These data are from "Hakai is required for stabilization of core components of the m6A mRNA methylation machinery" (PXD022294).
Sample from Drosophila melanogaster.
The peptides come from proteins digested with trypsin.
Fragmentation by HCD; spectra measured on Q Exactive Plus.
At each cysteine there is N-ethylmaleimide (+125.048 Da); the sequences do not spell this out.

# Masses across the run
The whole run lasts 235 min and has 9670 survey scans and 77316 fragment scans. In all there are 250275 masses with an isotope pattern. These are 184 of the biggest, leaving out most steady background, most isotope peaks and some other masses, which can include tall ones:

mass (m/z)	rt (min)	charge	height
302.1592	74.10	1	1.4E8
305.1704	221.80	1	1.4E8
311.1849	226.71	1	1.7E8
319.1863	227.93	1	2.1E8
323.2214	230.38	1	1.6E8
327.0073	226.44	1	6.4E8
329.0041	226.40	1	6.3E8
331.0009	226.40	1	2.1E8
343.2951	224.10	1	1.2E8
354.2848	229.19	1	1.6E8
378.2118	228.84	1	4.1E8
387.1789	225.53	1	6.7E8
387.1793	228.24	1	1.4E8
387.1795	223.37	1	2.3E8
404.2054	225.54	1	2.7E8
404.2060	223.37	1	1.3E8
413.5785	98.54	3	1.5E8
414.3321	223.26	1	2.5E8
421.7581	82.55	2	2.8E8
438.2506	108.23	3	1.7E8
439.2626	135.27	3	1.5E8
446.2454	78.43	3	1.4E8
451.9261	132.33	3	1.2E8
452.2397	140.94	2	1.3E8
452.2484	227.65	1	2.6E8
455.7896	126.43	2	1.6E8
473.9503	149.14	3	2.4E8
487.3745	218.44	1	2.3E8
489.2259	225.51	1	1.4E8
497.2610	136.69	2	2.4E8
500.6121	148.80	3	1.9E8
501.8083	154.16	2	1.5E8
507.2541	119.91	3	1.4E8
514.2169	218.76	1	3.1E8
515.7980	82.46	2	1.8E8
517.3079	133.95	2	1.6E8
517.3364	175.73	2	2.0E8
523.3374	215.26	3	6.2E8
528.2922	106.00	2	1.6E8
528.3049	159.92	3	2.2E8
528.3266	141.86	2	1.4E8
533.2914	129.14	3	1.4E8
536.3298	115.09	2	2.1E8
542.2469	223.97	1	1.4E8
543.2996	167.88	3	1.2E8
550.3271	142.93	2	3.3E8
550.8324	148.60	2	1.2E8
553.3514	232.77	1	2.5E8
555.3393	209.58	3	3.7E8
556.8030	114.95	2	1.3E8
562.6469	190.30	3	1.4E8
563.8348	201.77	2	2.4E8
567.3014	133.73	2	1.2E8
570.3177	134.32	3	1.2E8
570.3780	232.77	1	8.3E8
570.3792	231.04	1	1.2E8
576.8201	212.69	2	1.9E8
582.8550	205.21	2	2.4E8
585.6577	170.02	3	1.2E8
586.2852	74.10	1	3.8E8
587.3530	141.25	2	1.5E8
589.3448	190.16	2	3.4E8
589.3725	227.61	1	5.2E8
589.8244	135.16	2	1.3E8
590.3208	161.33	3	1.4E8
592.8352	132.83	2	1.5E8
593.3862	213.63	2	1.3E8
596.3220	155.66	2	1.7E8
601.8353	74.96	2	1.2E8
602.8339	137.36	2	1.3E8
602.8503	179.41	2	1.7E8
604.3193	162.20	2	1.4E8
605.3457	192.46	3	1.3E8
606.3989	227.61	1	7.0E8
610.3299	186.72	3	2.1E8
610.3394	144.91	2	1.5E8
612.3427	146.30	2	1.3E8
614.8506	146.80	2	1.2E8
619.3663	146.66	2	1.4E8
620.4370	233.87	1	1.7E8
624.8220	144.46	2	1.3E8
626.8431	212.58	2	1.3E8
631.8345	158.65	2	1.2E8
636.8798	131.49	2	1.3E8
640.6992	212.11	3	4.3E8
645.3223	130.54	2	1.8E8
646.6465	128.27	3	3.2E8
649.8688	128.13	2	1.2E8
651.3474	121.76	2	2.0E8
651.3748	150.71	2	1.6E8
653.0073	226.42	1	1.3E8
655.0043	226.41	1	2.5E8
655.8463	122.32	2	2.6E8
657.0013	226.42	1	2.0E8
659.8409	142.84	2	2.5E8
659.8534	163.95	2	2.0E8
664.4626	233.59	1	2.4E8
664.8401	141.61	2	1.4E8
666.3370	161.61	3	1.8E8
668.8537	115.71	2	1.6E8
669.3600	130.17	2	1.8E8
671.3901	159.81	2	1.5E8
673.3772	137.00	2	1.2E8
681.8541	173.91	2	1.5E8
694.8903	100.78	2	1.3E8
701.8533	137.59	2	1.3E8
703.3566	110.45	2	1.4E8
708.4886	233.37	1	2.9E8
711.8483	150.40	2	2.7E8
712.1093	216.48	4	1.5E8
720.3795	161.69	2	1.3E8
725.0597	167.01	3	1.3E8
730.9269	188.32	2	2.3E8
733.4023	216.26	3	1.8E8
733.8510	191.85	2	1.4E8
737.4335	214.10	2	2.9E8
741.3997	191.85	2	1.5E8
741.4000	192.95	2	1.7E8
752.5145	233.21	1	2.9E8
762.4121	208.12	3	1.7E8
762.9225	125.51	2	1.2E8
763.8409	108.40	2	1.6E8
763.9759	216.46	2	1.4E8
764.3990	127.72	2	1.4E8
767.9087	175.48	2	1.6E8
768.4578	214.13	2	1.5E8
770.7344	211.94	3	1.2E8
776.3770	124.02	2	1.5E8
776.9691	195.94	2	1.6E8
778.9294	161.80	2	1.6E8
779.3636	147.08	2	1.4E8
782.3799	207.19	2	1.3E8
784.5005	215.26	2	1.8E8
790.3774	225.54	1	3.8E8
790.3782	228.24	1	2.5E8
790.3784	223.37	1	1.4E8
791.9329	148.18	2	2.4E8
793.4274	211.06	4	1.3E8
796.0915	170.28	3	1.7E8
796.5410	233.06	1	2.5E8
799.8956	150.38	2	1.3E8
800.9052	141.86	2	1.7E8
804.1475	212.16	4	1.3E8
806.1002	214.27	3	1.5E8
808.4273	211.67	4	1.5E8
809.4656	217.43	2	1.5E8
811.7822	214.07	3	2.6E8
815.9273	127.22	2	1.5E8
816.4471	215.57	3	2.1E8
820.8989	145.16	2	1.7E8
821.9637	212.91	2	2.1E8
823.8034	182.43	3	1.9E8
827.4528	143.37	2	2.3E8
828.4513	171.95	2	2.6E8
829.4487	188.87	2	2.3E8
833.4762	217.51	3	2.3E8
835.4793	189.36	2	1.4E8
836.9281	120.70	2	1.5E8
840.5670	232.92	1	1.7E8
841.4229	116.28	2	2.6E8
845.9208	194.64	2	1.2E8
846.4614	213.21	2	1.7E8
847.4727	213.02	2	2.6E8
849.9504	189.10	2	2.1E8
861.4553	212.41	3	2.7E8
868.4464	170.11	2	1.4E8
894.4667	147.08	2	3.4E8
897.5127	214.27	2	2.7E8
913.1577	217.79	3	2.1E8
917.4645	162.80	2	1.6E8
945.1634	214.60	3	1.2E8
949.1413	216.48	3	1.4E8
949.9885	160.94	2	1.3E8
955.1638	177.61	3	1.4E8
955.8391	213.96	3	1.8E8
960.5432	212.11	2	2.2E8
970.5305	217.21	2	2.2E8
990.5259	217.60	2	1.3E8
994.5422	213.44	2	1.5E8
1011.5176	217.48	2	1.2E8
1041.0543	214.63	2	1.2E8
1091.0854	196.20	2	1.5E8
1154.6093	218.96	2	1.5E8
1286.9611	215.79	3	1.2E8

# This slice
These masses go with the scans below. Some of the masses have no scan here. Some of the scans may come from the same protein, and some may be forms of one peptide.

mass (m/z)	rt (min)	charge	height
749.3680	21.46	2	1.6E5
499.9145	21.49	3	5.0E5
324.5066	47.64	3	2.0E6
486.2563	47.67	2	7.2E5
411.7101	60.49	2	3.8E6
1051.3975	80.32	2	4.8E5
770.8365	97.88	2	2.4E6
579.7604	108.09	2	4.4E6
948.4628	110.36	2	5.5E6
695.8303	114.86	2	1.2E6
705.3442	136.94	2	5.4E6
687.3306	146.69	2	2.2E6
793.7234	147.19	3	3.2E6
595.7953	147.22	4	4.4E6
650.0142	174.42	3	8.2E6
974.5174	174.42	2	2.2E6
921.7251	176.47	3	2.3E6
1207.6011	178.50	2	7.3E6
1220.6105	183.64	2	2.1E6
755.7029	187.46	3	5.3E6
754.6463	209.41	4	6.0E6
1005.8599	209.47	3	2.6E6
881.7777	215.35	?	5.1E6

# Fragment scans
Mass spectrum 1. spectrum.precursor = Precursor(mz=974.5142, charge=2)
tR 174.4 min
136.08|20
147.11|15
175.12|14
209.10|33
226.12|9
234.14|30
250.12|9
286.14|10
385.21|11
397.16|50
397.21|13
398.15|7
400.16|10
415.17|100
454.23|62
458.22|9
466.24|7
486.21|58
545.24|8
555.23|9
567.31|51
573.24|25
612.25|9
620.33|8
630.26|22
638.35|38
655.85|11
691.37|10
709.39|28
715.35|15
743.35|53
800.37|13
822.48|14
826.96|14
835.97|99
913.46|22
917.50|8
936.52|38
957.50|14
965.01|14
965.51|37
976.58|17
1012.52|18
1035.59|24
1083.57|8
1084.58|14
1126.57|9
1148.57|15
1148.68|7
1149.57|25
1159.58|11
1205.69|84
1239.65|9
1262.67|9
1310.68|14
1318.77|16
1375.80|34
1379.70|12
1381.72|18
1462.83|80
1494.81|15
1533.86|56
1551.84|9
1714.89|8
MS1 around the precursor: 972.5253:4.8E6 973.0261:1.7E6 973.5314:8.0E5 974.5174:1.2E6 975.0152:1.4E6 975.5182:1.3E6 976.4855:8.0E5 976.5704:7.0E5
Fragment annotation: y_1 +K = 147.11; y_2 +S = 234.14; y_3 +Y = 397.21; y_4 +G = 454.23; y_5 +L = 567.31; y_6 +A = 638.35; y_7 +A = 709.39; y_8 +L = 822.48; y_9 +N = 936.52; y_10 +V = 1035.59; y_11 +L = 1148.68; y_12 +G = 1205.69; y_13 +I = 1318.77; y_14 +G = 1375.80; y_15 +S = 1462.83; y_16 +A = 1533.86; y_17²⁺ +H = 835.97; y_18²⁺ +Y = 917.50; b_3 +NYH = 415.17; b_4 +A = 486.21; b_5 +S = 573.24; b_6 +G = 630.26; b_7 +I = 743.35; b_8 +G = 800.37; b_9 +L = 913.46; b_10 +V = 1012.52; b_11 +N = 1126.57; b_12 +L = 1239.65; b_12²⁺ = 620.33; b_13 +A = 1310.68; b_13²⁺ = 655.85; b_14 +A = 1381.72; b_14²⁺ = 691.37; b_15 +L = 1494.81; b_16 +G = 1551.84; b_17 +Y = 1714.89; y_17-H2O²⁺ = 826.96; b_3-H2O = 397.16; b_3-NH3 = 398.15; b_5-H2O = 555.23; b_6-H2O = 612.25; a_2 = 250.12; a_4 = 458.22; a_5 = 545.24; a_7 = 715.35; precursor-H2O²⁺ = 965.51; int(HA) = 209.10; Y immonium = 136.08
Match: NYHASGIGLVNLAALGYSK
Probability: 0.99
Source protein: Calpain-B (CalpB, Q9VT65)

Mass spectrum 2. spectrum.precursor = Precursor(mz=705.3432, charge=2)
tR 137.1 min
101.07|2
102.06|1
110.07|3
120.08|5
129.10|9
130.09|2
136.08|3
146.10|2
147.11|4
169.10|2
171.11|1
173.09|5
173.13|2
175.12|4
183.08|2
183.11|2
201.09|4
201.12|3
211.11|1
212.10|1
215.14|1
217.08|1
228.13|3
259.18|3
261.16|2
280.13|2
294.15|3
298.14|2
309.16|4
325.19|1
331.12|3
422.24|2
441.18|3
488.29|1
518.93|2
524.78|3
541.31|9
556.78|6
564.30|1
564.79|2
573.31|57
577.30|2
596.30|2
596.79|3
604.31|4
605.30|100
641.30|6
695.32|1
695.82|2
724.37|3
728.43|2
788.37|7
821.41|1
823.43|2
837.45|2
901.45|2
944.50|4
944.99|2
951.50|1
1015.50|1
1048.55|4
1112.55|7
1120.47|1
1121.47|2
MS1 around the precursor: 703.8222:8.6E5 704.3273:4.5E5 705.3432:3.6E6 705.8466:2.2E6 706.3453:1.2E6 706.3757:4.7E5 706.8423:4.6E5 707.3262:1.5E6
Fragment annotation: y_1 +K = 147.11; y_2 +M[Oxidation] = 294.15; y_3 +M[Oxidation] = 441.18; y_5 +SI = 641.30; y_6 +F = 788.37; y_7 +L = 901.45; y_8 +N = 1015.50; y_9 +P = 1112.55; y_9²⁺ = 556.78; y_10²⁺ +P = 605.30; b_2 +EA = 201.09; b_3 +P = 298.14; y_1-H2O = 129.10; y_1-NH3 = 130.09; y_5-CH4SO = 577.30; y_6-CH4SO = 724.37; y_7-CH4SO = 837.45; y_9-CH4SO = 1048.55; y_9-CH4SO²⁺ = 524.78; y_10-CH4SO²⁺ = 573.31; y_10-H2O²⁺ = 596.30; y_10-NH3²⁺ = 596.79; b_2-H2O = 183.08; b_3-H2O = 280.13; b_6-H2O = 604.31; b_9-H2O = 951.50; a_1 = 102.06; a_2 = 173.09; int(AP) = 169.10; int(SI-CO) = 173.13; int(SI-H2O) = 183.11; int(SI) = 201.12; int(PN) = 212.10; int(NL) = 228.13; int(PPN) = 309.16; int(PNL) = 325.19; int(PPNL) = 422.24; F immonium = 120.08
Match: EAPPNLFSIM[Oxidation]M[Oxidation]K
Probability: 0.99
Source protein: Calpain-B (CalpB, Q9VT65)

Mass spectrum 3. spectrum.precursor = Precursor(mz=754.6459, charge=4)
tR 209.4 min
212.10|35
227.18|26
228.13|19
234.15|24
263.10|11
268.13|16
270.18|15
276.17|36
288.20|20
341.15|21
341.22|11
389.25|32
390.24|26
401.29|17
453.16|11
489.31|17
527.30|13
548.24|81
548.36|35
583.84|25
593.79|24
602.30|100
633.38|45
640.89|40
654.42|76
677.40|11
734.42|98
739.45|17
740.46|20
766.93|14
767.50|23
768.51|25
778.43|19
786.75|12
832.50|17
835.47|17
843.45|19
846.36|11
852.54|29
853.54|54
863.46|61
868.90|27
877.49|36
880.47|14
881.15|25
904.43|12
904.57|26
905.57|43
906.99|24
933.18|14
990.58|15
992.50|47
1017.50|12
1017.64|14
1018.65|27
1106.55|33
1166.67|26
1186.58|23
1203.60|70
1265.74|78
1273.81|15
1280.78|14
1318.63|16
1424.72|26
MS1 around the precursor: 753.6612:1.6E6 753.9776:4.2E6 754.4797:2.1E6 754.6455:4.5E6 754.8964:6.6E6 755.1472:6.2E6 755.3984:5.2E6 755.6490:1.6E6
Fragment annotation: y_2 +IR = 288.20; y_3 +I = 401.29; y_4 +F = 548.36; y_5 +E = 677.40; y_6 +G = 734.42; y_7 +E = 863.46; y_8 +E = 992.50; y_9 +N = 1106.55; y_10 +P = 1203.60; y_10²⁺ = 602.30; y_11 +D = 1318.63; b_2 +FK = 276.17; b_3 +L = 389.25; b_9²⁺ = 527.30; b_10 +I = 1166.67; b_10²⁺ = 583.84; b_11 +V = 1265.74; b_11²⁺ = 633.38; b_16²⁺ = 906.99; y_10-NH3 = 1186.58; y_10-NH3²⁺ = 593.79; b_14-H2O²⁺ = 766.93; int(PN) = 212.10; int(LI) = 227.18; int(FD) = 263.10; int(PNE) = 341.15; int(YLI) = 390.24; int(YLIV) = 489.31; int(PSTFD) = 548.24
Match: FKLPPGHYLIVPSTFDPNEEGEFIIR
Probability: 0.99
Source protein: Calpain-B (CalpB, Q9VT65) (or a close relative)

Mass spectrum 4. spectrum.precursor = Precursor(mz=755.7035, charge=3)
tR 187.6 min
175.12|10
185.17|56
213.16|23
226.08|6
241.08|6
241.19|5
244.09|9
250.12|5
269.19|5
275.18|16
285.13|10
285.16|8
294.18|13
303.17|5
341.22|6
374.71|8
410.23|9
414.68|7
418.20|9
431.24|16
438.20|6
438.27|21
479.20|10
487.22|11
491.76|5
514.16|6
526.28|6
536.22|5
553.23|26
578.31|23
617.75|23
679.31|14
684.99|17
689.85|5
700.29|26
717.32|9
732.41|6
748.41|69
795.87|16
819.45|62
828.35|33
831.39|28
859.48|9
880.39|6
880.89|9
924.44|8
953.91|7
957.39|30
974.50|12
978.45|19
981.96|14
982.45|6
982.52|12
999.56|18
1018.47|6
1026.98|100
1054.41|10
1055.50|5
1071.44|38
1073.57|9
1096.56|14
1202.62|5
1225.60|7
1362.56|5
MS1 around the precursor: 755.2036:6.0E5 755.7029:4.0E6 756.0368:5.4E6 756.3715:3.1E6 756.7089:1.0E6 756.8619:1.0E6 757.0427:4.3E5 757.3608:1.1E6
Fragment annotation: y_2 +FK = 294.18; y_3 +H = 431.24; y_4 +F = 578.31; y_6 +GI = 748.41; y_6²⁺ = 374.71; y_7 +A = 819.45; y_7²⁺ = 410.23; y_8 +Y = 982.52; y_8²⁺ = 491.76; y_9 +N = 1096.56; y_10 +E = 1225.60; y_16²⁺ = 978.45; y_17²⁺ +P = 1026.98; y_17³⁺ = 684.99; b_2 +VI = 213.16; y_17-NH3²⁺ = 1018.47; a_2 = 185.17; int(DQ) = 244.09; int(FH) = 285.13; int(PPDQ) = 438.20; int(PPDQD) = 553.23; int(PPDQDF) = 700.29
Match: VIPPDQDFQENYAGIFHFK
Probability: 0.99
Source protein: Calpain-B (CalpB, Q9VT65)

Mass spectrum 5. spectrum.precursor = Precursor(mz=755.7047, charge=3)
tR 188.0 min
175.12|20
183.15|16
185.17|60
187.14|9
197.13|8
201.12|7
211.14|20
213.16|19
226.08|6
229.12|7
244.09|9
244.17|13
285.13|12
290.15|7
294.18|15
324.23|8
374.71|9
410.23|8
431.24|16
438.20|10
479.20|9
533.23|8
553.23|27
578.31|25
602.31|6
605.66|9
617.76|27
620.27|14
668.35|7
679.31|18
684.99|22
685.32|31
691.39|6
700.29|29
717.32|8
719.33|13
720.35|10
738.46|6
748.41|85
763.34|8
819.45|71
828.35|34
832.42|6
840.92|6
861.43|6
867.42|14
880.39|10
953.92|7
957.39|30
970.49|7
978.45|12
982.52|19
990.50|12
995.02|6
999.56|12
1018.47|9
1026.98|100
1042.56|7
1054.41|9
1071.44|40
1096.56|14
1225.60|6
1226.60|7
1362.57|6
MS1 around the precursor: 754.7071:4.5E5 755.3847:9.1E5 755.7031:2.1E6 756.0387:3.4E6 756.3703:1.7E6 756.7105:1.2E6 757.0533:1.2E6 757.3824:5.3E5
The same precursor as scan 4 and at about the same time. Shared peaks include scan 4's y_7, y_7²⁺, y_8, y_9, y_10, y_16²⁺, y_17²⁺ and y_17³⁺.
Fragment annotation: y_2 +FK = 294.18; y_3 +H = 431.24; y_4 +F = 578.31; y_5 +I = 691.39; y_6 +G = 748.41; y_6²⁺ = 374.71; y_7 +A = 819.45; y_7²⁺ = 410.23; y_8 +Y = 982.52; y_9 +N = 1096.56; y_10 +E = 1225.60; y_16²⁺ = 978.45; y_17²⁺ +P = 1026.98; y_17³⁺ = 684.99; b_2 +VI = 213.16; y_17-NH3²⁺ = 1018.47; a_2 = 185.17; int(IP-CO) = 183.15; int(IP) = 211.14; int(DQ) = 244.09; int(FH) = 285.13; int(PPDQ) = 438.20; int(PPDQD) = 553.23; int(PPDQDF) = 700.29; y_17³⁺ M+1 = 685.32; y_10 M+1 = 1226.60
Match: VIPPDQDFQENYAGIFHFK
Probability: 0.99
Source protein: Calpain-B (CalpB, Q9VT65)

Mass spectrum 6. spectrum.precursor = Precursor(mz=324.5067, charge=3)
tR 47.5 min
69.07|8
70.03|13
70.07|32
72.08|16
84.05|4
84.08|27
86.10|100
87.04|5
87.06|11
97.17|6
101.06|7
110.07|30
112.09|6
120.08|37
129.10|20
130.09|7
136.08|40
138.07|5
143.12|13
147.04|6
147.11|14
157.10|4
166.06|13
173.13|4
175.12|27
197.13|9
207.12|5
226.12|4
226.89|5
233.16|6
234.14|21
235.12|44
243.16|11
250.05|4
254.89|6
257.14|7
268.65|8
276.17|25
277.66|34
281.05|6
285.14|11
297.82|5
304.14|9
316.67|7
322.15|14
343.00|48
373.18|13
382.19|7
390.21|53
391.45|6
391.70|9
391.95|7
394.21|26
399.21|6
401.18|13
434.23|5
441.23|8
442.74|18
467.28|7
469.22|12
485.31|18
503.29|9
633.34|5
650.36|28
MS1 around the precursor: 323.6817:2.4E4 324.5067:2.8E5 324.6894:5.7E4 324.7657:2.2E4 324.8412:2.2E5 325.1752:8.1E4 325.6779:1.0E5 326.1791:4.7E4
Fragment annotation: y_1 +R = 175.12; y_2 +T = 276.17; y_3 +N = 390.21; y_4 +I = 503.29; y_5 +F = 650.36; y_6²⁺ +H = 394.21; y_7²⁺ +P = 442.74; b_3 +SPH = 322.15; b_4 +F = 469.22; y_3-NH3 = 373.18; y_5-NH3 = 633.34; y_7-NH3²⁺ = 434.23; b_3-H2O = 304.14; a_2 = 157.10; a_4 = 441.23; int(PH-CO) = 207.12; int(PH) = 235.12; int(HF-CO) = 257.14; int(HF) = 285.14; int(PHF) = 382.19; P immonium = 70.07; L/I immonium = 86.10; N immonium = 87.06; H immonium = 110.07; R-NH3 immonium = 112.09; F immonium = 120.08
Match: SPHFINTR
Probability: 0.99
Source protein: Calpain-B (CalpB, Q9VT65) (or a close relative)

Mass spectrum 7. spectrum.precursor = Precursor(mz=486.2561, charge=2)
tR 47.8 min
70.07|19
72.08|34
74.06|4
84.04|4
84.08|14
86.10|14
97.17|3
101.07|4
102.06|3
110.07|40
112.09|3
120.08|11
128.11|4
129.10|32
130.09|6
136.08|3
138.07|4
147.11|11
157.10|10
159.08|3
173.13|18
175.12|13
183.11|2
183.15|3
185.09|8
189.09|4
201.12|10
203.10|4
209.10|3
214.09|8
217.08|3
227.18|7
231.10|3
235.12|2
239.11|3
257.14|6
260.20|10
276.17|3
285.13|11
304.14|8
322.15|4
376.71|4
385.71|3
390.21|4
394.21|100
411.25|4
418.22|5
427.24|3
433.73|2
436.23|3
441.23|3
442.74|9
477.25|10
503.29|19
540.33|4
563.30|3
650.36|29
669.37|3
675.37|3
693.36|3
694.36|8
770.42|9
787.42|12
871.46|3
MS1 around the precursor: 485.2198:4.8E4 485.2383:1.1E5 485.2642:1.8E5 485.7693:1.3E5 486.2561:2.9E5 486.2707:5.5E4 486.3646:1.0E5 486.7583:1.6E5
The same neutral mass as scan 6, at another charge and at about the same time. The peaks in common include that scan's b_3, y_1, y_2, y_3, y_4, y_5, y_6²⁺ and y_7²⁺.
Fragment annotation: y_1 +R = 175.12; y_2 +T = 276.17; y_3 +N = 390.21; y_4 +I = 503.29; y_5 +F = 650.36; y_6 +H = 787.42; y_6²⁺ = 394.21; y_7²⁺ +P = 442.74; b_2 +SP = 185.09; b_3 +H = 322.15; y_7-H2O²⁺ = 433.73; b_3-H2O = 304.14; a_2 = 157.10; precursor-H2O²⁺ = 477.25; int(PH) = 235.12; int(HF-CO) = 257.14; int(HF) = 285.13; P immonium = 70.07; T immonium = 74.06; L/I immonium = 86.10; H immonium = 110.07; R-NH3 immonium = 112.09; F immonium = 120.08
Match: SPHFINTR
Probability: 0.99
Source protein: Calpain-B (CalpB, Q9VT65) (or a close relative)

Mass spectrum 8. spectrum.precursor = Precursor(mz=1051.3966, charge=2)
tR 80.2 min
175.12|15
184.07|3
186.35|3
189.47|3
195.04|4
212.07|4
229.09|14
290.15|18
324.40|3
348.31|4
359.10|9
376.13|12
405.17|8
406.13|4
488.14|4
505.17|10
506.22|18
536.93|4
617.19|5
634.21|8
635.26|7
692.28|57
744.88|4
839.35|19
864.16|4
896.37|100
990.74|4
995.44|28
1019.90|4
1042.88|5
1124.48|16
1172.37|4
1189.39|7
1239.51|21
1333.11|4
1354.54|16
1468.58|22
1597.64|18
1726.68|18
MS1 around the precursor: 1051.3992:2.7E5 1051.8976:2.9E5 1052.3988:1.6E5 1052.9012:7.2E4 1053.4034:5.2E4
Fragment annotation: y_1 +R = 175.12; y_2 +D = 290.15; y_3 +D = 405.17; y_4 +T = 506.22; y_5 +E = 635.26; y_6 +G = 692.28; y_7 +F = 839.35; y_8 +G = 896.37; y_9 +V = 995.44; y_10 +E = 1124.48; y_11 +D = 1239.51; y_12 +D = 1354.54; y_13 +N = 1468.58; y_14 +E = 1597.64; y_15 +E = 1726.68; b_2 +NN = 229.09; b_3 +M[Oxidation] = 376.13; b_4 +E = 505.17; b_5 +E = 634.21; b_2-NH3 = 212.07; b_3-NH3 = 359.10; b_4-NH3 = 488.14; b_5-NH3 = 617.19; b_10-NH3 = 1189.39; precursor-NH3²⁺ = 1042.88; int(M[Oxidation]EE) = 406.13
Match: NNM[Oxidation]EENDDEVGFGETDDR
Probability: 0.99
Source protein: Calpain-B (CalpB, Q9VT65)

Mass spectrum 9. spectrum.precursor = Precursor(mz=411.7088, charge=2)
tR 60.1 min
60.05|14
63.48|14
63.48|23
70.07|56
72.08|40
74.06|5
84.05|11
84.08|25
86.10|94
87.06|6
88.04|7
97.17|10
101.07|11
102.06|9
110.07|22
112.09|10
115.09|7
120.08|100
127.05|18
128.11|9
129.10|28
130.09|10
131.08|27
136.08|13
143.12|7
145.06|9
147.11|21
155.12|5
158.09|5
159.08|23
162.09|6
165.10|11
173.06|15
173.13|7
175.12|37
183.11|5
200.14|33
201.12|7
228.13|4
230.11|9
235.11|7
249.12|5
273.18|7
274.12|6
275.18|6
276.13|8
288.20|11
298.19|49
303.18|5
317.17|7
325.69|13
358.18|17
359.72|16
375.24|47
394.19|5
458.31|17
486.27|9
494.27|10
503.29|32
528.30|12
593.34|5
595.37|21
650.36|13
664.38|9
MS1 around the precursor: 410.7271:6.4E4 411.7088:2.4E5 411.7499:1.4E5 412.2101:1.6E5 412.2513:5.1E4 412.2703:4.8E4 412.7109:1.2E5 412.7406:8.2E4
Fragment annotation: y_1 +R = 175.12; y_2 +L = 288.20; y_3 +S = 375.24; y_4 +Q = 503.29; y_5 +F = 650.36; y_5²⁺ = 325.69; b_2 +GD = 173.06; y_1-NH3 = 158.09; y_4-NH3 = 486.27; y_5-NH3²⁺ = 317.17; a_2 = 145.06; S immonium = 60.05; Q-NH3 immonium = 84.05; L/I immonium = 86.10; D immonium = 88.04; Q immonium = 101.07; R-NH3 immonium = 112.09; F immonium = 120.08
Match: GDFQSLR
Probability: 0.99
Source protein: Calpain-B (CalpB, Q9VT65)

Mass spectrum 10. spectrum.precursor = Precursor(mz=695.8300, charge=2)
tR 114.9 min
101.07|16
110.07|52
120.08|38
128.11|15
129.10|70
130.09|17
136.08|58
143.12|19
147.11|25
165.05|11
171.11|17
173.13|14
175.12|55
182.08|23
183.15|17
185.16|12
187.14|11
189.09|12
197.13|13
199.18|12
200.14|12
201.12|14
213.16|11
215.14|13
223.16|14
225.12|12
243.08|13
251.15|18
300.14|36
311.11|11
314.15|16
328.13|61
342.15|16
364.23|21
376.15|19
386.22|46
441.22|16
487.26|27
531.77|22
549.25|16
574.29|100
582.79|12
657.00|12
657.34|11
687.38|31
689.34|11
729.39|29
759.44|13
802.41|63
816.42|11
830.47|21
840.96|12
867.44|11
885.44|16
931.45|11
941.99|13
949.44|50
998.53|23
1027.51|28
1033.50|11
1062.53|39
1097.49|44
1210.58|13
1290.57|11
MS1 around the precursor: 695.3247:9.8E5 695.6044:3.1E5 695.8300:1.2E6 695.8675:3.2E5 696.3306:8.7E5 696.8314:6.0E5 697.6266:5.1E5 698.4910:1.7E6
Fragment annotation: y_1 +R = 175.12; y_3 +PN = 386.22; y_4 +T = 487.26; y_5 +S = 574.29; y_6 +I = 687.38; y_7 +D = 802.41; y_8 +M[Oxidation] = 949.44; y_9 +L = 1062.53; y_9²⁺ = 531.77; y_10 +C = 1290.57; b_2 +VC = 328.13; b_3 +L = 441.22; y_8-CH4SO = 885.44; y_9-CH4SO = 998.53; a_2 = 300.14; int(LM[Oxidation]D) = 376.15
Match: VCLM[Oxidation]DISTPNR picked at isotope +1
Probability: 0.99
Source protein: Calpain-B (CalpB, Q9VT65)

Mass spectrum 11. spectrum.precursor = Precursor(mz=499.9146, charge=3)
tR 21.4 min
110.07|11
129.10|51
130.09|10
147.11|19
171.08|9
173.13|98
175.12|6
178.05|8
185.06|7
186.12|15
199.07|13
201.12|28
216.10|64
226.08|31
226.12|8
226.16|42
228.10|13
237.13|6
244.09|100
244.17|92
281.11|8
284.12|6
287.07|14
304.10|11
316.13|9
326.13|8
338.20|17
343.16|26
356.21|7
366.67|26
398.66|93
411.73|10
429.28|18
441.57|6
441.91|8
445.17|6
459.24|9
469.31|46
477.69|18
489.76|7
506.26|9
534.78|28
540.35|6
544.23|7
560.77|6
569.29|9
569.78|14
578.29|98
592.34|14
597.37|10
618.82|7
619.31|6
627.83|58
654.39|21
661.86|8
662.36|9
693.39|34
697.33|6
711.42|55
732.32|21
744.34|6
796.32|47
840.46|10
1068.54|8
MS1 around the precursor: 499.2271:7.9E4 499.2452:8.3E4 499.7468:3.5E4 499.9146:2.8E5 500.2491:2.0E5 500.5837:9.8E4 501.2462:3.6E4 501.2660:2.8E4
Fragment annotation: y_1 +K = 147.11; y_2 +P = 244.17; y_4 +PK = 469.31; y_5 +A = 540.35; y_6 +G = 597.37; y_7 +G = 654.39; y_8 +G = 711.42; y_8²⁺ = 356.21; y_9 +E = 840.46; y_11²⁺ +GN = 506.26; y_12 +G = 1068.54; y_12²⁺ = 534.78; y_13²⁺ +S = 578.29; y_14²⁺ +V = 627.83; b_2 +NE = 244.09; b_3 +V = 343.16; b_6 +SGG = 544.23; y_1-H2O = 129.10; y_1-NH3 = 130.09; y_2-H2O = 226.16; y_9-H2O²⁺ = 411.73; y_13-H2O²⁺ = 569.29; y_13-NH3²⁺ = 569.78; y_14-H2O²⁺ = 618.82; y_14-NH3²⁺ = 619.31; b_2-H2O = 226.08; b_3-NH3 = 326.13; a_2 = 216.10; int(GAP) = 226.12; int(SGGN) = 316.13
Match: NEVSGGNEGGGAPKPK
Probability: 0.99
Source protein: Calpain-B (CalpB, Q9VT65)

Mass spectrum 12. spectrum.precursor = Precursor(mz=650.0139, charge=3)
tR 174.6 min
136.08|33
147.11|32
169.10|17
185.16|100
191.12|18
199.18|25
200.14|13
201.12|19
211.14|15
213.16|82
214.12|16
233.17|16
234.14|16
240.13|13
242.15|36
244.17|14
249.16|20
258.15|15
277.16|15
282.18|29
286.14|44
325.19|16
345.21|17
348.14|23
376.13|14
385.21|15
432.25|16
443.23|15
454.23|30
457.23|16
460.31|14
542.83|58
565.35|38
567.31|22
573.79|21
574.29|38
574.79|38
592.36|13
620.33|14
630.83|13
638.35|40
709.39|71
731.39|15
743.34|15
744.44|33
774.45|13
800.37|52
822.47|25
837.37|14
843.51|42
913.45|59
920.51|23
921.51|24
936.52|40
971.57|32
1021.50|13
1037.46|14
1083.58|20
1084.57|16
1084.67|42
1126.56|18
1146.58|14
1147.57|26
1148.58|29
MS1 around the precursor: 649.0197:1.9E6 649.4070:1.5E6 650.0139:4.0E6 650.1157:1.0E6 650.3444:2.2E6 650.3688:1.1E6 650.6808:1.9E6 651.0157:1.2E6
The same neutral mass as scan 1, at another charge and at about the same time. Recurring here: that scan's y_1, y_2, y_4, y_5, y_6, y_7, y_8 and y_9.
Fragment annotation: y_1 +K = 147.11; y_2 +S = 234.14; y_4 +GY = 454.23; y_5 +L = 567.31; y_6 +A = 638.35; y_7 +A = 709.39; y_8 +L = 822.47; y_9 +N = 936.52; b_7 = 743.34; b_8 +G = 800.37; b_9 +L = 913.45; b_9²⁺ = 457.23; b_11 +VN = 1126.56; b_12²⁺ +L = 620.33; int(SGI-H2O) = 240.13; int(ALG) = 242.15; int(SGI) = 258.15; Y immonium = 136.08
Match: NYHASGIGLVNLAALGYSK
Probability: 0.99
Source protein: Calpain-B (CalpB, Q9VT65)

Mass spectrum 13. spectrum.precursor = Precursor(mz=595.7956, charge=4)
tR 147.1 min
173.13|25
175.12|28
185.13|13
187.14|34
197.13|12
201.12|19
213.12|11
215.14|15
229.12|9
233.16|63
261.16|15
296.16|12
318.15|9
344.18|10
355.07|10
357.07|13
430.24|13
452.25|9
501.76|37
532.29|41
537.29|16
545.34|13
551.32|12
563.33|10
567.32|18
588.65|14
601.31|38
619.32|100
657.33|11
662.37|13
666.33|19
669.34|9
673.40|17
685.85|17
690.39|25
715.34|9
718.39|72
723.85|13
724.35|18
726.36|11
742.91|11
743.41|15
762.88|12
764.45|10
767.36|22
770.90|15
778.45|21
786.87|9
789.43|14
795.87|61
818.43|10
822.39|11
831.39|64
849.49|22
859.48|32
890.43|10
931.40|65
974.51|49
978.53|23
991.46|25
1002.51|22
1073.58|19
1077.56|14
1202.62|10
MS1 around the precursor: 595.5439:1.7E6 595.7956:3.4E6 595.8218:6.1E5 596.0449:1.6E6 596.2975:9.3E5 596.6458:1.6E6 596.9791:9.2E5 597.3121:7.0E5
Fragment annotation: y_1 +R = 175.12; y_4 +ELK = 545.34; y_5 +Q = 673.40; y_6 +W = 859.48; y_6²⁺ = 430.24; y_7 +D = 974.51; y_8 +V = 1073.58; y_8²⁺ = 537.29; y_9 +E = 1202.62; y_10²⁺ +E = 666.33; y_11²⁺ +D = 723.85; y_12²⁺ +S = 767.36; y_13²⁺ +G = 795.87; y_14²⁺ +A = 831.39; b_4 = 532.29; b_5 +S = 619.32; b_6 +V = 718.39; b_7 +A = 789.43; y_10-H2O²⁺ = 657.33; y_11-NH3²⁺ = 715.34; y_13-H2O²⁺ = 786.87; y_14-H2O²⁺ = 822.39; b_5-H2O = 601.31; a_6 = 690.39; int(EV-CO) = 201.12; int(EV) = 229.12; int(LF-CO) = 233.16; int(LF) = 261.16; y_11²⁺ M+1 = 724.35
Match: RLFDSVAGSDEEVDWQELKR picked at isotope +1
Probability: 0.99
Source protein: Calpain-B (CalpB, Q9VT65)

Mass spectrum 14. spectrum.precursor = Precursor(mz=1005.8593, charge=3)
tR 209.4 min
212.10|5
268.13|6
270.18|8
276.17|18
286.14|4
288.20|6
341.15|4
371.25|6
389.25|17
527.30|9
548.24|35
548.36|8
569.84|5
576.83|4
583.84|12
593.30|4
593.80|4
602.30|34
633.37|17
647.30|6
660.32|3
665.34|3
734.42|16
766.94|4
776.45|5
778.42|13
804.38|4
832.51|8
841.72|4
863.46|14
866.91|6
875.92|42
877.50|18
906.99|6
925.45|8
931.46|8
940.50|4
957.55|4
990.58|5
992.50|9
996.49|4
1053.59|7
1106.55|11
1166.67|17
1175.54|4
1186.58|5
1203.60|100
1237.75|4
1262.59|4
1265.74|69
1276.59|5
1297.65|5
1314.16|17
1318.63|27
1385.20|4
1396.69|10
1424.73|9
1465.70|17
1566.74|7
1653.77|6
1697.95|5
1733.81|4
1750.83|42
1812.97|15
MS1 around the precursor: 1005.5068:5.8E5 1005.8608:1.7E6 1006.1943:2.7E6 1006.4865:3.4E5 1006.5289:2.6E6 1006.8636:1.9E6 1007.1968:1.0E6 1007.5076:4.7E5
Same neutral mass as scan 3, in a different charge state and at about the same time. Shared peaks include scan 3's y_4, y_6, y_7, y_8, y_9, y_10, y_10²⁺ and y_11.
Fragment annotation: y_2 +IR = 288.20; y_4 +FI = 548.36; y_6 +GE = 734.42; y_7 +E = 863.46; y_8 +E = 992.50; y_9 +N = 1106.55; y_10 +P = 1203.60; y_10²⁺ = 602.30; y_11 +D = 1318.63; y_12 +F = 1465.70; y_13 +T = 1566.74; y_14 +S = 1653.77; y_15 +P = 1750.83; y_15²⁺ = 875.92; y_16²⁺ +V = 925.45; y_23²⁺ = 1314.16; b_2 +FK = 276.17; b_3 +L = 389.25; b_8 = 940.50; b_9 +L = 1053.59; b_9²⁺ = 527.30; b_10 +I = 1166.67; b_10²⁺ = 583.84; b_11 +V = 1265.74; b_11²⁺ = 633.37; b_15 = 1697.95; b_16 +D = 1812.97; b_16²⁺ = 906.99; y_10-NH3 = 1186.58; y_10-H2O²⁺ = 593.30; y_10-NH3²⁺ = 593.80; y_15-NH3 = 1733.81; y_15-H2O²⁺ = 866.91; b_3-H2O = 371.25; b_14-H2O²⁺ = 766.94; a_11 = 1237.75; int(PN) = 212.10; int(PST-H2O) = 268.13; int(PST) = 286.14; int(PNE) = 341.15; int(PSTFD) = 548.24; int(PPGHYL) = 665.34
Match: FKLPPGHYLIVPSTFDPNEEGEFIIR
Probability: 0.99
Source protein: Calpain-B (CalpB, Q9VT65) (or a close relative)

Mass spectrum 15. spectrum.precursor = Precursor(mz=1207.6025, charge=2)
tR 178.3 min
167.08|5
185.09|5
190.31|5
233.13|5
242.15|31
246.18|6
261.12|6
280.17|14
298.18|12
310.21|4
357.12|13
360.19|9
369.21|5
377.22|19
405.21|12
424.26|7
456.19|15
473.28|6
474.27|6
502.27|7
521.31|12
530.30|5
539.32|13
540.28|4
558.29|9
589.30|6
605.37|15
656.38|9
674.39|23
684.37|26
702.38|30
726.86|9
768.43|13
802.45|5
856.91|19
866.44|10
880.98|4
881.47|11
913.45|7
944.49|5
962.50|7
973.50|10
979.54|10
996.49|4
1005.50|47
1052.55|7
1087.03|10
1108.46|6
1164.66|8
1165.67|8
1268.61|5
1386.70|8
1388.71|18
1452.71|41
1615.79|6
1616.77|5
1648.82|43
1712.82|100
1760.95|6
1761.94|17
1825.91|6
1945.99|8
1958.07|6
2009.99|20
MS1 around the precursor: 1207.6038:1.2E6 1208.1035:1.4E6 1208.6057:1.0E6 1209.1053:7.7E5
Fragment annotation: y_2 +VK = 246.18; y_5 +PYV = 605.37; y_8 +GGM[Oxidation] = 866.44; y_10 +SV = 1052.55; y_12 +SE = 1268.61; y_14 +PS = 1452.71; y_14²⁺ = 726.86; y_16 +PY = 1712.82; y_16²⁺ = 856.91; y_17 +L = 1825.91; y_17²⁺ = 913.45; y_19 +PS = 2009.99; y_19²⁺ = 1005.50; y_20²⁺ +Y = 1087.03; b_3 +AGL = 242.15; b_4 +Y = 405.21; b_5 +P = 502.27; b_6 +S = 589.30; b_7 +L = 702.38; b_9 +PY = 962.50; y_8-CH4SO = 802.45; y_14-CH4SO = 1388.71; y_16-CH4SO = 1648.82; y_19-CH4SO = 1945.99; y_19-CH4SO²⁺ = 973.50; y_19-H2O²⁺ = 996.49; b_7-H2O = 684.37; b_9-H2O = 944.49; a_4 = 377.22; a_5 = 474.27; a_7 = 674.39; int(PS-H2O) = 167.08; int(PS) = 185.09; int(YP-CO) = 233.13; int(YP) = 261.12; int(PSL-H2O) = 280.17; int(PSL) = 298.18; int(PYV) = 360.19; int(PSLPY) = 558.29
Match: AGLYPSLPYPSSESVGGM[Oxidation]PYVVK
Probability: 0.99
Source protein: Calpain-B (CalpB, Q9VT65)

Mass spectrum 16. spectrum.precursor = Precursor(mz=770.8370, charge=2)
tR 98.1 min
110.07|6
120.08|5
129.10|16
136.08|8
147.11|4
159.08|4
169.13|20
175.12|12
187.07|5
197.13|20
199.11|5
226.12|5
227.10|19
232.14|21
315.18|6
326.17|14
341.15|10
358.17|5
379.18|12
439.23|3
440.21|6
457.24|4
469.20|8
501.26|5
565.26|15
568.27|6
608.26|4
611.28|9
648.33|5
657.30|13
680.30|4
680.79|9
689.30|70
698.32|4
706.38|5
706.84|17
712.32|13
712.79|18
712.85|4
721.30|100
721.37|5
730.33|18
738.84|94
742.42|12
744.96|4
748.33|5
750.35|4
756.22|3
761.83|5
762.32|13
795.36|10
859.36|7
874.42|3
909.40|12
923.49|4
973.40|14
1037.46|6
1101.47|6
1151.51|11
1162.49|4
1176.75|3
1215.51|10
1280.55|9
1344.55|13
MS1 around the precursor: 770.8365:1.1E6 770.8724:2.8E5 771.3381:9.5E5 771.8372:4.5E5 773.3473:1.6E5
Fragment annotation: y_1 +R = 175.12; y_2 +G = 232.14; y_3 +M[Oxidation] = 379.18; y_4 +W = 565.26; y_5 +F = 712.32; y_6 +M[Oxidation] = 859.36; y_7 +N = 973.40; y_8 +Q = 1101.47; y_9 +N = 1215.51; y_9²⁺ = 608.26; y_10 +E = 1344.55; y_11²⁺ +P = 721.30; b_2 +VP = 197.13; b_3 +E = 326.17; b_4 +N = 440.21; b_5 +Q = 568.27; b_9 = 1162.49; y_3-CH4SO = 315.18; y_4-CH4SO = 501.26; y_5-CH4SO = 648.33; y_6-CH4SO = 795.36; y_7-CH4SO = 909.40; y_8-CH4SO = 1037.46; y_9-CH4SO = 1151.51; y_10-CH4SO = 1280.55; y_11-CH4SO²⁺ = 689.30; y_11-NH3²⁺ = 712.79; a_2 = 169.13; precursor-CH4SO²⁺ = 738.84; precursor-H2O²⁺ = 761.83; precursor-NH3²⁺ = 762.32; int(PE-CO) = 199.11; int(PE) = 227.10; int(PEN) = 341.15; int(PENQ) = 469.20; F immonium = 120.08
Match: VPENQNM[Oxidation]FWM[Oxidation]GR
Probability: 0.99
Source protein: Calpain-B (CalpB, Q9VT65)

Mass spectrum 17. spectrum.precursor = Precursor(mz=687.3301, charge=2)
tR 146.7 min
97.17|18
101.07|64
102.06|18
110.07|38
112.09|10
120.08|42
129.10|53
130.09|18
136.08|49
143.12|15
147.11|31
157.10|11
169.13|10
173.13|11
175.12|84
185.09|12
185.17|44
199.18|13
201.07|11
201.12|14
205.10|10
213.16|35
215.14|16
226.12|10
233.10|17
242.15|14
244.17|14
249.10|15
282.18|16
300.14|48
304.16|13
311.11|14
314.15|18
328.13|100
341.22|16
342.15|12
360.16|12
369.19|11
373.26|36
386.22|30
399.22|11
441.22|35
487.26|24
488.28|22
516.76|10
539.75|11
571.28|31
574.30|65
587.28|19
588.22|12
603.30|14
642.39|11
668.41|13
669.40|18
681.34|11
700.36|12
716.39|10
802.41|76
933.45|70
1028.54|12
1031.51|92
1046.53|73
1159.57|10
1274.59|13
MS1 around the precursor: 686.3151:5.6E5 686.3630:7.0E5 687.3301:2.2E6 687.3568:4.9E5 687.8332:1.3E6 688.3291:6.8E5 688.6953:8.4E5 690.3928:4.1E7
Fragment annotation: y_1 +R = 175.12; y_3 +PN = 386.22; y_4 +T = 487.26; y_5 +S = 574.30; y_7 +DI = 802.41; y_8 +M = 933.45; y_9 +L = 1046.53; y_10 +C = 1274.59; b_2 +VC = 328.13; b_3 +L = 441.22; y_3-NH3 = 369.19; a_2 = 300.14; int(LMD) = 360.16; int(ISTP) = 399.22; int(CLMD) = 588.22; R-NH3 immonium = 112.09
Match: VCLMDISTPNR
Probability: 0.99
Source protein: Calpain-B (CalpB, Q9VT65)

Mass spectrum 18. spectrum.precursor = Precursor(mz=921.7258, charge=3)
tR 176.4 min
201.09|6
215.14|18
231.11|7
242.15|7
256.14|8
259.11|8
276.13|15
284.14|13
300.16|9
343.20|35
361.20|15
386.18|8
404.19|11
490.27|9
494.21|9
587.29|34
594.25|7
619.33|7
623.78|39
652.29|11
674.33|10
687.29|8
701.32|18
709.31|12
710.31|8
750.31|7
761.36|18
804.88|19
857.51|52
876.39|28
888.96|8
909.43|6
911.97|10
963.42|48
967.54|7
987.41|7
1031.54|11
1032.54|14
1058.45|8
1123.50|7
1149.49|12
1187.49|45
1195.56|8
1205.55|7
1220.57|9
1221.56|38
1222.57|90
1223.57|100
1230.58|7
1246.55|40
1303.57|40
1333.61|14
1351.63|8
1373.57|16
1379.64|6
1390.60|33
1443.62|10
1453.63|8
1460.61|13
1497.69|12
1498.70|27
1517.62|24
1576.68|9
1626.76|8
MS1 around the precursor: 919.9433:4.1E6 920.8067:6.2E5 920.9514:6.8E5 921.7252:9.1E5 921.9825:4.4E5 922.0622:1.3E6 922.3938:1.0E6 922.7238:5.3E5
Fragment annotation: y_2 +WR = 361.20; y_4 +PE = 587.29; y_5 +S = 674.33; y_6 +S = 761.36; y_7 +D = 876.39; y_8 +S = 963.42; y_9 +W = 1149.49; y_10 +P = 1246.55; y_10²⁺ = 623.78; y_11 +G = 1303.57; y_11²⁺ = 652.29; y_12 +S = 1390.60; y_13 +W = 1576.68; b_5 = 701.32; b_8 +GND = 987.41; b_8²⁺ = 494.21; b_9 +A = 1058.45; b_10 +E = 1187.49; b_10²⁺ = 594.25; b_11 +W = 1373.57; b_11²⁺ = 687.29; b_12 +S = 1460.61; b_13 +G = 1517.62; b_3-NH3²⁺ = 201.09; b_13-CH4SO = 1453.63; b_13-H2O²⁺ = 750.31; int(PW-CO) = 256.14; int(PW) = 284.14
Match: M[Oxidation]RNPWGNDAEWSGPWSDSSPEWR
Probability: 0.99
Source protein: Calpain-B (CalpB, Q9VT65)

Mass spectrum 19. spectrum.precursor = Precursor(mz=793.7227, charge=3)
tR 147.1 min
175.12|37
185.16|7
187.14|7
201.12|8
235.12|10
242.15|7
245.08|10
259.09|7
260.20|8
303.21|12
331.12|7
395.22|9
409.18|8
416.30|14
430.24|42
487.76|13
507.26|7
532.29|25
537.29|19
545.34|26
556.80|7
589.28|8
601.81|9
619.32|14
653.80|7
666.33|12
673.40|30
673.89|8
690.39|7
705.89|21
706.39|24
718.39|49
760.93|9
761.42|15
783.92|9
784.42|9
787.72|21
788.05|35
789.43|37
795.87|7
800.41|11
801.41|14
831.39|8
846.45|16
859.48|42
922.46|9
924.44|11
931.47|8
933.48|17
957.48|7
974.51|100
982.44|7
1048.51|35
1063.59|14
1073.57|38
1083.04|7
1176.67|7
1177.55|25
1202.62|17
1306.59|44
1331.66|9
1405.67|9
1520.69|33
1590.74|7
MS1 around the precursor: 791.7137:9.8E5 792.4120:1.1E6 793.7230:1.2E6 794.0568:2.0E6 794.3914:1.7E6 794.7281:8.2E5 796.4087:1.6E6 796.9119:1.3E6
Fragment annotation: y_1 +R = 175.12; y_2 +K = 303.21; y_3 +L = 416.30; y_4 +E = 545.34; y_5 +Q = 673.40; y_6 +W = 859.48; y_6²⁺ = 430.24; y_7 +D = 974.51; y_7²⁺ = 487.76; y_8 +V = 1073.57; y_8²⁺ = 537.29; y_9 +E = 1202.62; y_9²⁺ = 601.81; y_10 +E = 1331.66; y_10²⁺ = 666.33; y_13 +GSD = 1590.74; y_13²⁺ = 795.87; y_14²⁺ +A = 831.39; y_16²⁺ +SV = 924.44; b_4 = 532.29; b_5 +S = 619.32; b_6 +V = 718.39; b_7 +A = 789.43; b_7²⁺ = 395.22; b_8 +G = 846.45; b_9 +S = 933.48; b_10 +D = 1048.51; b_11 +E = 1177.55; b_11²⁺ = 589.28; b_12 +E = 1306.59; b_12²⁺ = 653.80; b_13 +V = 1405.67; b_14 +D = 1520.69; b_17²⁺ +WQE = 982.44; y_7-NH3 = 957.48; a_6 = 690.39; precursor-H2O³⁺ = 787.72; precursor-NH3³⁺ = 788.05; int(DE) = 245.08; int(EE) = 259.09; int(AGSD) = 331.12
Match: RLFDSVAGSDEEVDWQELKR
Probability: 0.99
Source protein: Calpain-B (CalpB, Q9VT65)

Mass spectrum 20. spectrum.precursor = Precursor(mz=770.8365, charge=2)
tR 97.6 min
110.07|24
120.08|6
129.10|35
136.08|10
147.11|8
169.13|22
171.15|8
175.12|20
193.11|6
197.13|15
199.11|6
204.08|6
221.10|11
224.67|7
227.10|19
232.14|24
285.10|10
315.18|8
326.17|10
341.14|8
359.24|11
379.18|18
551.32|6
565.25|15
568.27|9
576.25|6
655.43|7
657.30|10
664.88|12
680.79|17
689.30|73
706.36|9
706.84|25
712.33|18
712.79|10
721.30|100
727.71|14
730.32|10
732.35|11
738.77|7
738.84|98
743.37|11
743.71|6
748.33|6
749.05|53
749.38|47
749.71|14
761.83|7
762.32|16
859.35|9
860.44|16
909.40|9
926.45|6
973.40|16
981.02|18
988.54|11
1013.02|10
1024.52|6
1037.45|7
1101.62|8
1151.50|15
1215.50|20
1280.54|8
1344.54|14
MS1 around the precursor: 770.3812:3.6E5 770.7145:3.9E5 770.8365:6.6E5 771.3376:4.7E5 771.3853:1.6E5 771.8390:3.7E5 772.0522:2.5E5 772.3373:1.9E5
The same precursor as scan 16 and at about the same time. Shared peaks include that scan's y_3, y_4, y_5, y_6, y_7, y_9, y_10 and y_11²⁺.
Fragment annotation: y_1 +R = 175.12; y_2 +G = 232.14; y_3 +M[Oxidation] = 379.18; y_4 +W = 565.25; y_5 +F = 712.33; y_6 +M[Oxidation] = 859.35; y_7 +N = 973.40; y_9 +NQ = 1215.50; y_10 +E = 1344.54; y_11²⁺ +P = 721.30; b_2 +VP = 197.13; b_3 +E = 326.17; b_5 +NQ = 568.27; y_3-CH4SO = 315.18; y_7-CH4SO = 909.40; y_8-CH4SO = 1037.45; y_9-CH4SO = 1151.50; y_10-CH4SO = 1280.54; y_11-CH4SO²⁺ = 689.30; y_11-NH3²⁺ = 712.79; a_2 = 169.13; precursor-CH4SO²⁺ = 738.84; precursor-H2O²⁺ = 761.83; precursor-NH3²⁺ = 762.32; int(PEN) = 341.14; F immonium = 120.08
Match: VPENQNM[Oxidation]FWM[Oxidation]GR
Probability: 0.99
Source protein: Calpain-B (CalpB, Q9VT65)

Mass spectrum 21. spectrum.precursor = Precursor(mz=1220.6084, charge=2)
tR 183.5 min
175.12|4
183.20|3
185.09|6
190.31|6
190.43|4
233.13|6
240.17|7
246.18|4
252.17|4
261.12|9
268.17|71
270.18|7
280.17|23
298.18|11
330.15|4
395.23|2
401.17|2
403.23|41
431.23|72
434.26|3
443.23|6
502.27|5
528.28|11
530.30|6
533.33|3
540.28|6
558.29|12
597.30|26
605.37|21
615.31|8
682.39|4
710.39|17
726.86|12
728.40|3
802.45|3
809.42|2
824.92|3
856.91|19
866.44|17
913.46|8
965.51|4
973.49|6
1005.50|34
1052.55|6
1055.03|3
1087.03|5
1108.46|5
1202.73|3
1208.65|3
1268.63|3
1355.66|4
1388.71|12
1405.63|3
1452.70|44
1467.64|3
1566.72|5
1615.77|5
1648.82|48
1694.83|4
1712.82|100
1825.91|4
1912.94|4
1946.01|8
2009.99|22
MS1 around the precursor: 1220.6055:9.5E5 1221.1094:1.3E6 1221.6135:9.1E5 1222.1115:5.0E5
Relative to scan 15, the neutral mass is about 26.01 Da heavier. The peaks in common include scan 15's y_14²⁺, y_16, y_16²⁺, y_17, y_17²⁺, y_19, y_19²⁺ and y_20²⁺. Shifted by that mass: scan 15's b_3 to 268.17, b_4 to 431.23, b_5 to 528.28, b_6 to 615.31, b_7 to 728.40.
Fragment annotation: y_2 +VK = 246.18; y_5 +PYV = 605.37; y_7 +GM[Oxidation] = 809.42; y_8 +G = 866.44; y_9 +V = 965.51; y_10 +S = 1052.55; y_12 +SE = 1268.63; y_13 +S = 1355.66; y_14 +P = 1452.70; y_14²⁺ = 726.86; y_15 +Y = 1615.77; y_16 +P = 1712.82; y_16²⁺ = 856.91; y_17 +L = 1825.91; y_17²⁺ = 913.46; y_18 +S = 1912.94; y_19 +P = 2009.99; y_19²⁺ = 1005.50; y_20²⁺ +Y = 1087.03; b_3 +[Delta:H(2)C(2)]-AGL = 268.17; b_4 +Y = 431.23; b_5 +P = 528.28; b_6 +S = 615.31; b_7 +L = 728.40; y_8-CH4SO = 802.45; y_14-CH4SO = 1388.71; y_16-CH4SO = 1648.82; y_16-CH4SO²⁺ = 824.92; y_20-CH4SO²⁺ = 1055.03; b_6-H2O = 597.30; b_7-H2O = 710.39; a_3 = 240.17; a_4 = 403.23; int(PS) = 185.09; int(YP-CO) = 233.13; int(YP) = 261.12; int(PSL-H2O) = 280.17; int(PSL) = 298.18; int(PSLP) = 395.23; int(PSSE) = 401.17; int(PSLPY) = 558.29
Match: [Delta:H(2)C(2)]-AGLYPSLPYPSSESVGGM[Oxidation]PYVVK
Probability: 0.85
Source protein: Calpain-B (CalpB, Q9VT65)

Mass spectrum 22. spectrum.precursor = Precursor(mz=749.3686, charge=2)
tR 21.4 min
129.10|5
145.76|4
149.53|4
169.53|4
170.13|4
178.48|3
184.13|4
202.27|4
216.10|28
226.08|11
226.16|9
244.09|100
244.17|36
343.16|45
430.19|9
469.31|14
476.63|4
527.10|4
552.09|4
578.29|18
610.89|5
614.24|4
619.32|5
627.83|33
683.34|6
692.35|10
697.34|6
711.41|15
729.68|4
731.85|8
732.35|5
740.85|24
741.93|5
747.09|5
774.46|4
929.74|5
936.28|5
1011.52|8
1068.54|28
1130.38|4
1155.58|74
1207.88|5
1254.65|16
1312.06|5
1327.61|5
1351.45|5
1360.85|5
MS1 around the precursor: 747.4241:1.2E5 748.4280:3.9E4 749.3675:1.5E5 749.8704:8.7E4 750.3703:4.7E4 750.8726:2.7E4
The same neutral mass as scan 11, in a different charge state and at about the same time. Recurring here: scan 11's b_2, b_3, y_2, y_4, y_8, y_12, y_13²⁺ and y_14²⁺.
Fragment annotation: y_2 +PK = 244.17; y_4 +PK = 469.31; y_8 = 711.41; y_11 +GNE = 1011.52; y_12 +G = 1068.54; y_13 +S = 1155.58; y_13²⁺ = 578.29; y_14 +V = 1254.65; y_14²⁺ = 627.83; y_15²⁺ +E = 692.35; b_2 +NE = 244.09; b_3 +V = 343.16; b_4 +S = 430.19; y_1-H2O = 129.10; y_2-H2O = 226.16; y_15-H2O²⁺ = 683.34; b_2-H2O = 226.08; a_2 = 216.10; precursor-NH3²⁺ = 740.85
Match: NEVSGGNEGGGAPKPK
Probability: 0.99
Source protein: Calpain-B (CalpB, Q9VT65)

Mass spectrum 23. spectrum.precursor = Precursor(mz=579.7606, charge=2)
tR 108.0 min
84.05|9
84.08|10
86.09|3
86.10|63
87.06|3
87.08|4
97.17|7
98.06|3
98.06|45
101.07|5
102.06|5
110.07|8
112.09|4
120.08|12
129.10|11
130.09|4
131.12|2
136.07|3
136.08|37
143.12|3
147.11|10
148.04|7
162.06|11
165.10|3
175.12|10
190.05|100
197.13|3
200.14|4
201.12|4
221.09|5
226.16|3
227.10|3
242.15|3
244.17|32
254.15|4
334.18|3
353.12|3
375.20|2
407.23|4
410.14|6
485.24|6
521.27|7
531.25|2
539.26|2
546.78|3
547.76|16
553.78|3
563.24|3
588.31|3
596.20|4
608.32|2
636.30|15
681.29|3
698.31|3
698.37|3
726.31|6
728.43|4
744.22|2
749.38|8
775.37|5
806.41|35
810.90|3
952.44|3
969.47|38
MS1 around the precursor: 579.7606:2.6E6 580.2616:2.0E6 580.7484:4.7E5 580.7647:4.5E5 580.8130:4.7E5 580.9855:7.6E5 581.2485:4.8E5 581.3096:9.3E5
Fragment annotation: y_1 +K = 147.11; y_2 +P = 244.17; y_3 +Y = 407.23; y_4 +N = 521.27; y_5 +D = 636.30; y_6 +I = 749.38; y_6²⁺ = 375.20; y_7 +G = 806.41; y_8 +Y = 969.47; y_8²⁺ = 485.24; b_1 +[Acetyl]-M[Oxidation] = 190.05; b_2 +Y = 353.12; b_3 +G = 410.14; y_1-H2O = 129.10; y_1-NH3 = 130.09; y_2-H2O = 226.16; y_8-NH3 = 952.44; a_1 = 162.06; precursor-CH4SO²⁺ = 547.76; int(YG) = 221.09; int(YGI) = 334.18; K-NH3 immonium = 84.08; L/I immonium = 86.10; N immonium = 87.06; Y immonium = 136.08
Match: [Acetyl]-M[Oxidation]YGIDNYPK
Probability: 0.99
Source protein: Calpain-B (CalpB, Q9VT65)

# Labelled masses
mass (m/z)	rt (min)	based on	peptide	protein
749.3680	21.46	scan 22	NEVSGGNEGGGAPKPK	CalpB
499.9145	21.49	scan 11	NEVSGGNEGGGAPKPK	CalpB
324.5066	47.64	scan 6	SPHFINTR	CalpB (or a close relative)
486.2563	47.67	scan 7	SPHFINTR	CalpB (or a close relative)
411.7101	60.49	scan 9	GDFQSLR	CalpB
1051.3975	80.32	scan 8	NNM[Oxidation]EENDDEVGFGETDDR	CalpB
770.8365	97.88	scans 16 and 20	VPENQNM[Oxidation]FWM[Oxidation]GR	CalpB
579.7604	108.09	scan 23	[Acetyl]-M[Oxidation]YGIDNYPK	CalpB
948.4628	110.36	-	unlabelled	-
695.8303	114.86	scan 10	VCLM[Oxidation]DISTPNR picked at isotope +1	CalpB
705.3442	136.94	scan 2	EAPPNLFSIM[Oxidation]M[Oxidation]K	CalpB
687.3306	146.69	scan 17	VCLMDISTPNR	CalpB
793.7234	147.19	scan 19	RLFDSVAGSDEEVDWQELKR	CalpB
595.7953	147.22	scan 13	RLFDSVAGSDEEVDWQELKR picked at isotope +1	CalpB
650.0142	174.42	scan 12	NYHASGIGLVNLAALGYSK	CalpB
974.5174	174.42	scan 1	NYHASGIGLVNLAALGYSK	CalpB
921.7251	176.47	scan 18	M[Oxidation]RNPWGNDAEWSGPWSDSSPEWR	CalpB
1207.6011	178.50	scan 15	AGLYPSLPYPSSESVGGM[Oxidation]PYVVK	CalpB
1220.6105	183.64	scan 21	[Delta:H(2)C(2)]-AGLYPSLPYPSSESVGGM[Oxidation]PYVVK	CalpB
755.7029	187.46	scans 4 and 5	VIPPDQDFQENYAGIFHFK	CalpB
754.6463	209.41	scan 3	FKLPPGHYLIVPSTFDPNEEGEFIIR	CalpB (or a close relative)
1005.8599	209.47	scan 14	FKLPPGHYLIVPSTFDPNEEGEFIIR	CalpB (or a close relative)
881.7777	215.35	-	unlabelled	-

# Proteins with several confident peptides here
- Scans 1, 2, 3, 4, 5, 6, 7, 8, 9, 10, 11, 12, 13, 14, 15, 16, 17, 18, 19, 20, 21, 22 and 23: 14 peptides of Calpain-B (CalpB, Q9VT65). These scans cover residues 1-67, 220-231, 244-250, 333-351, 428-439, 477-487, 496-518, 676-683, 689-714, 721-738 and 761-780 of its 925 residues. 2 of the peptides could also come from a close relative.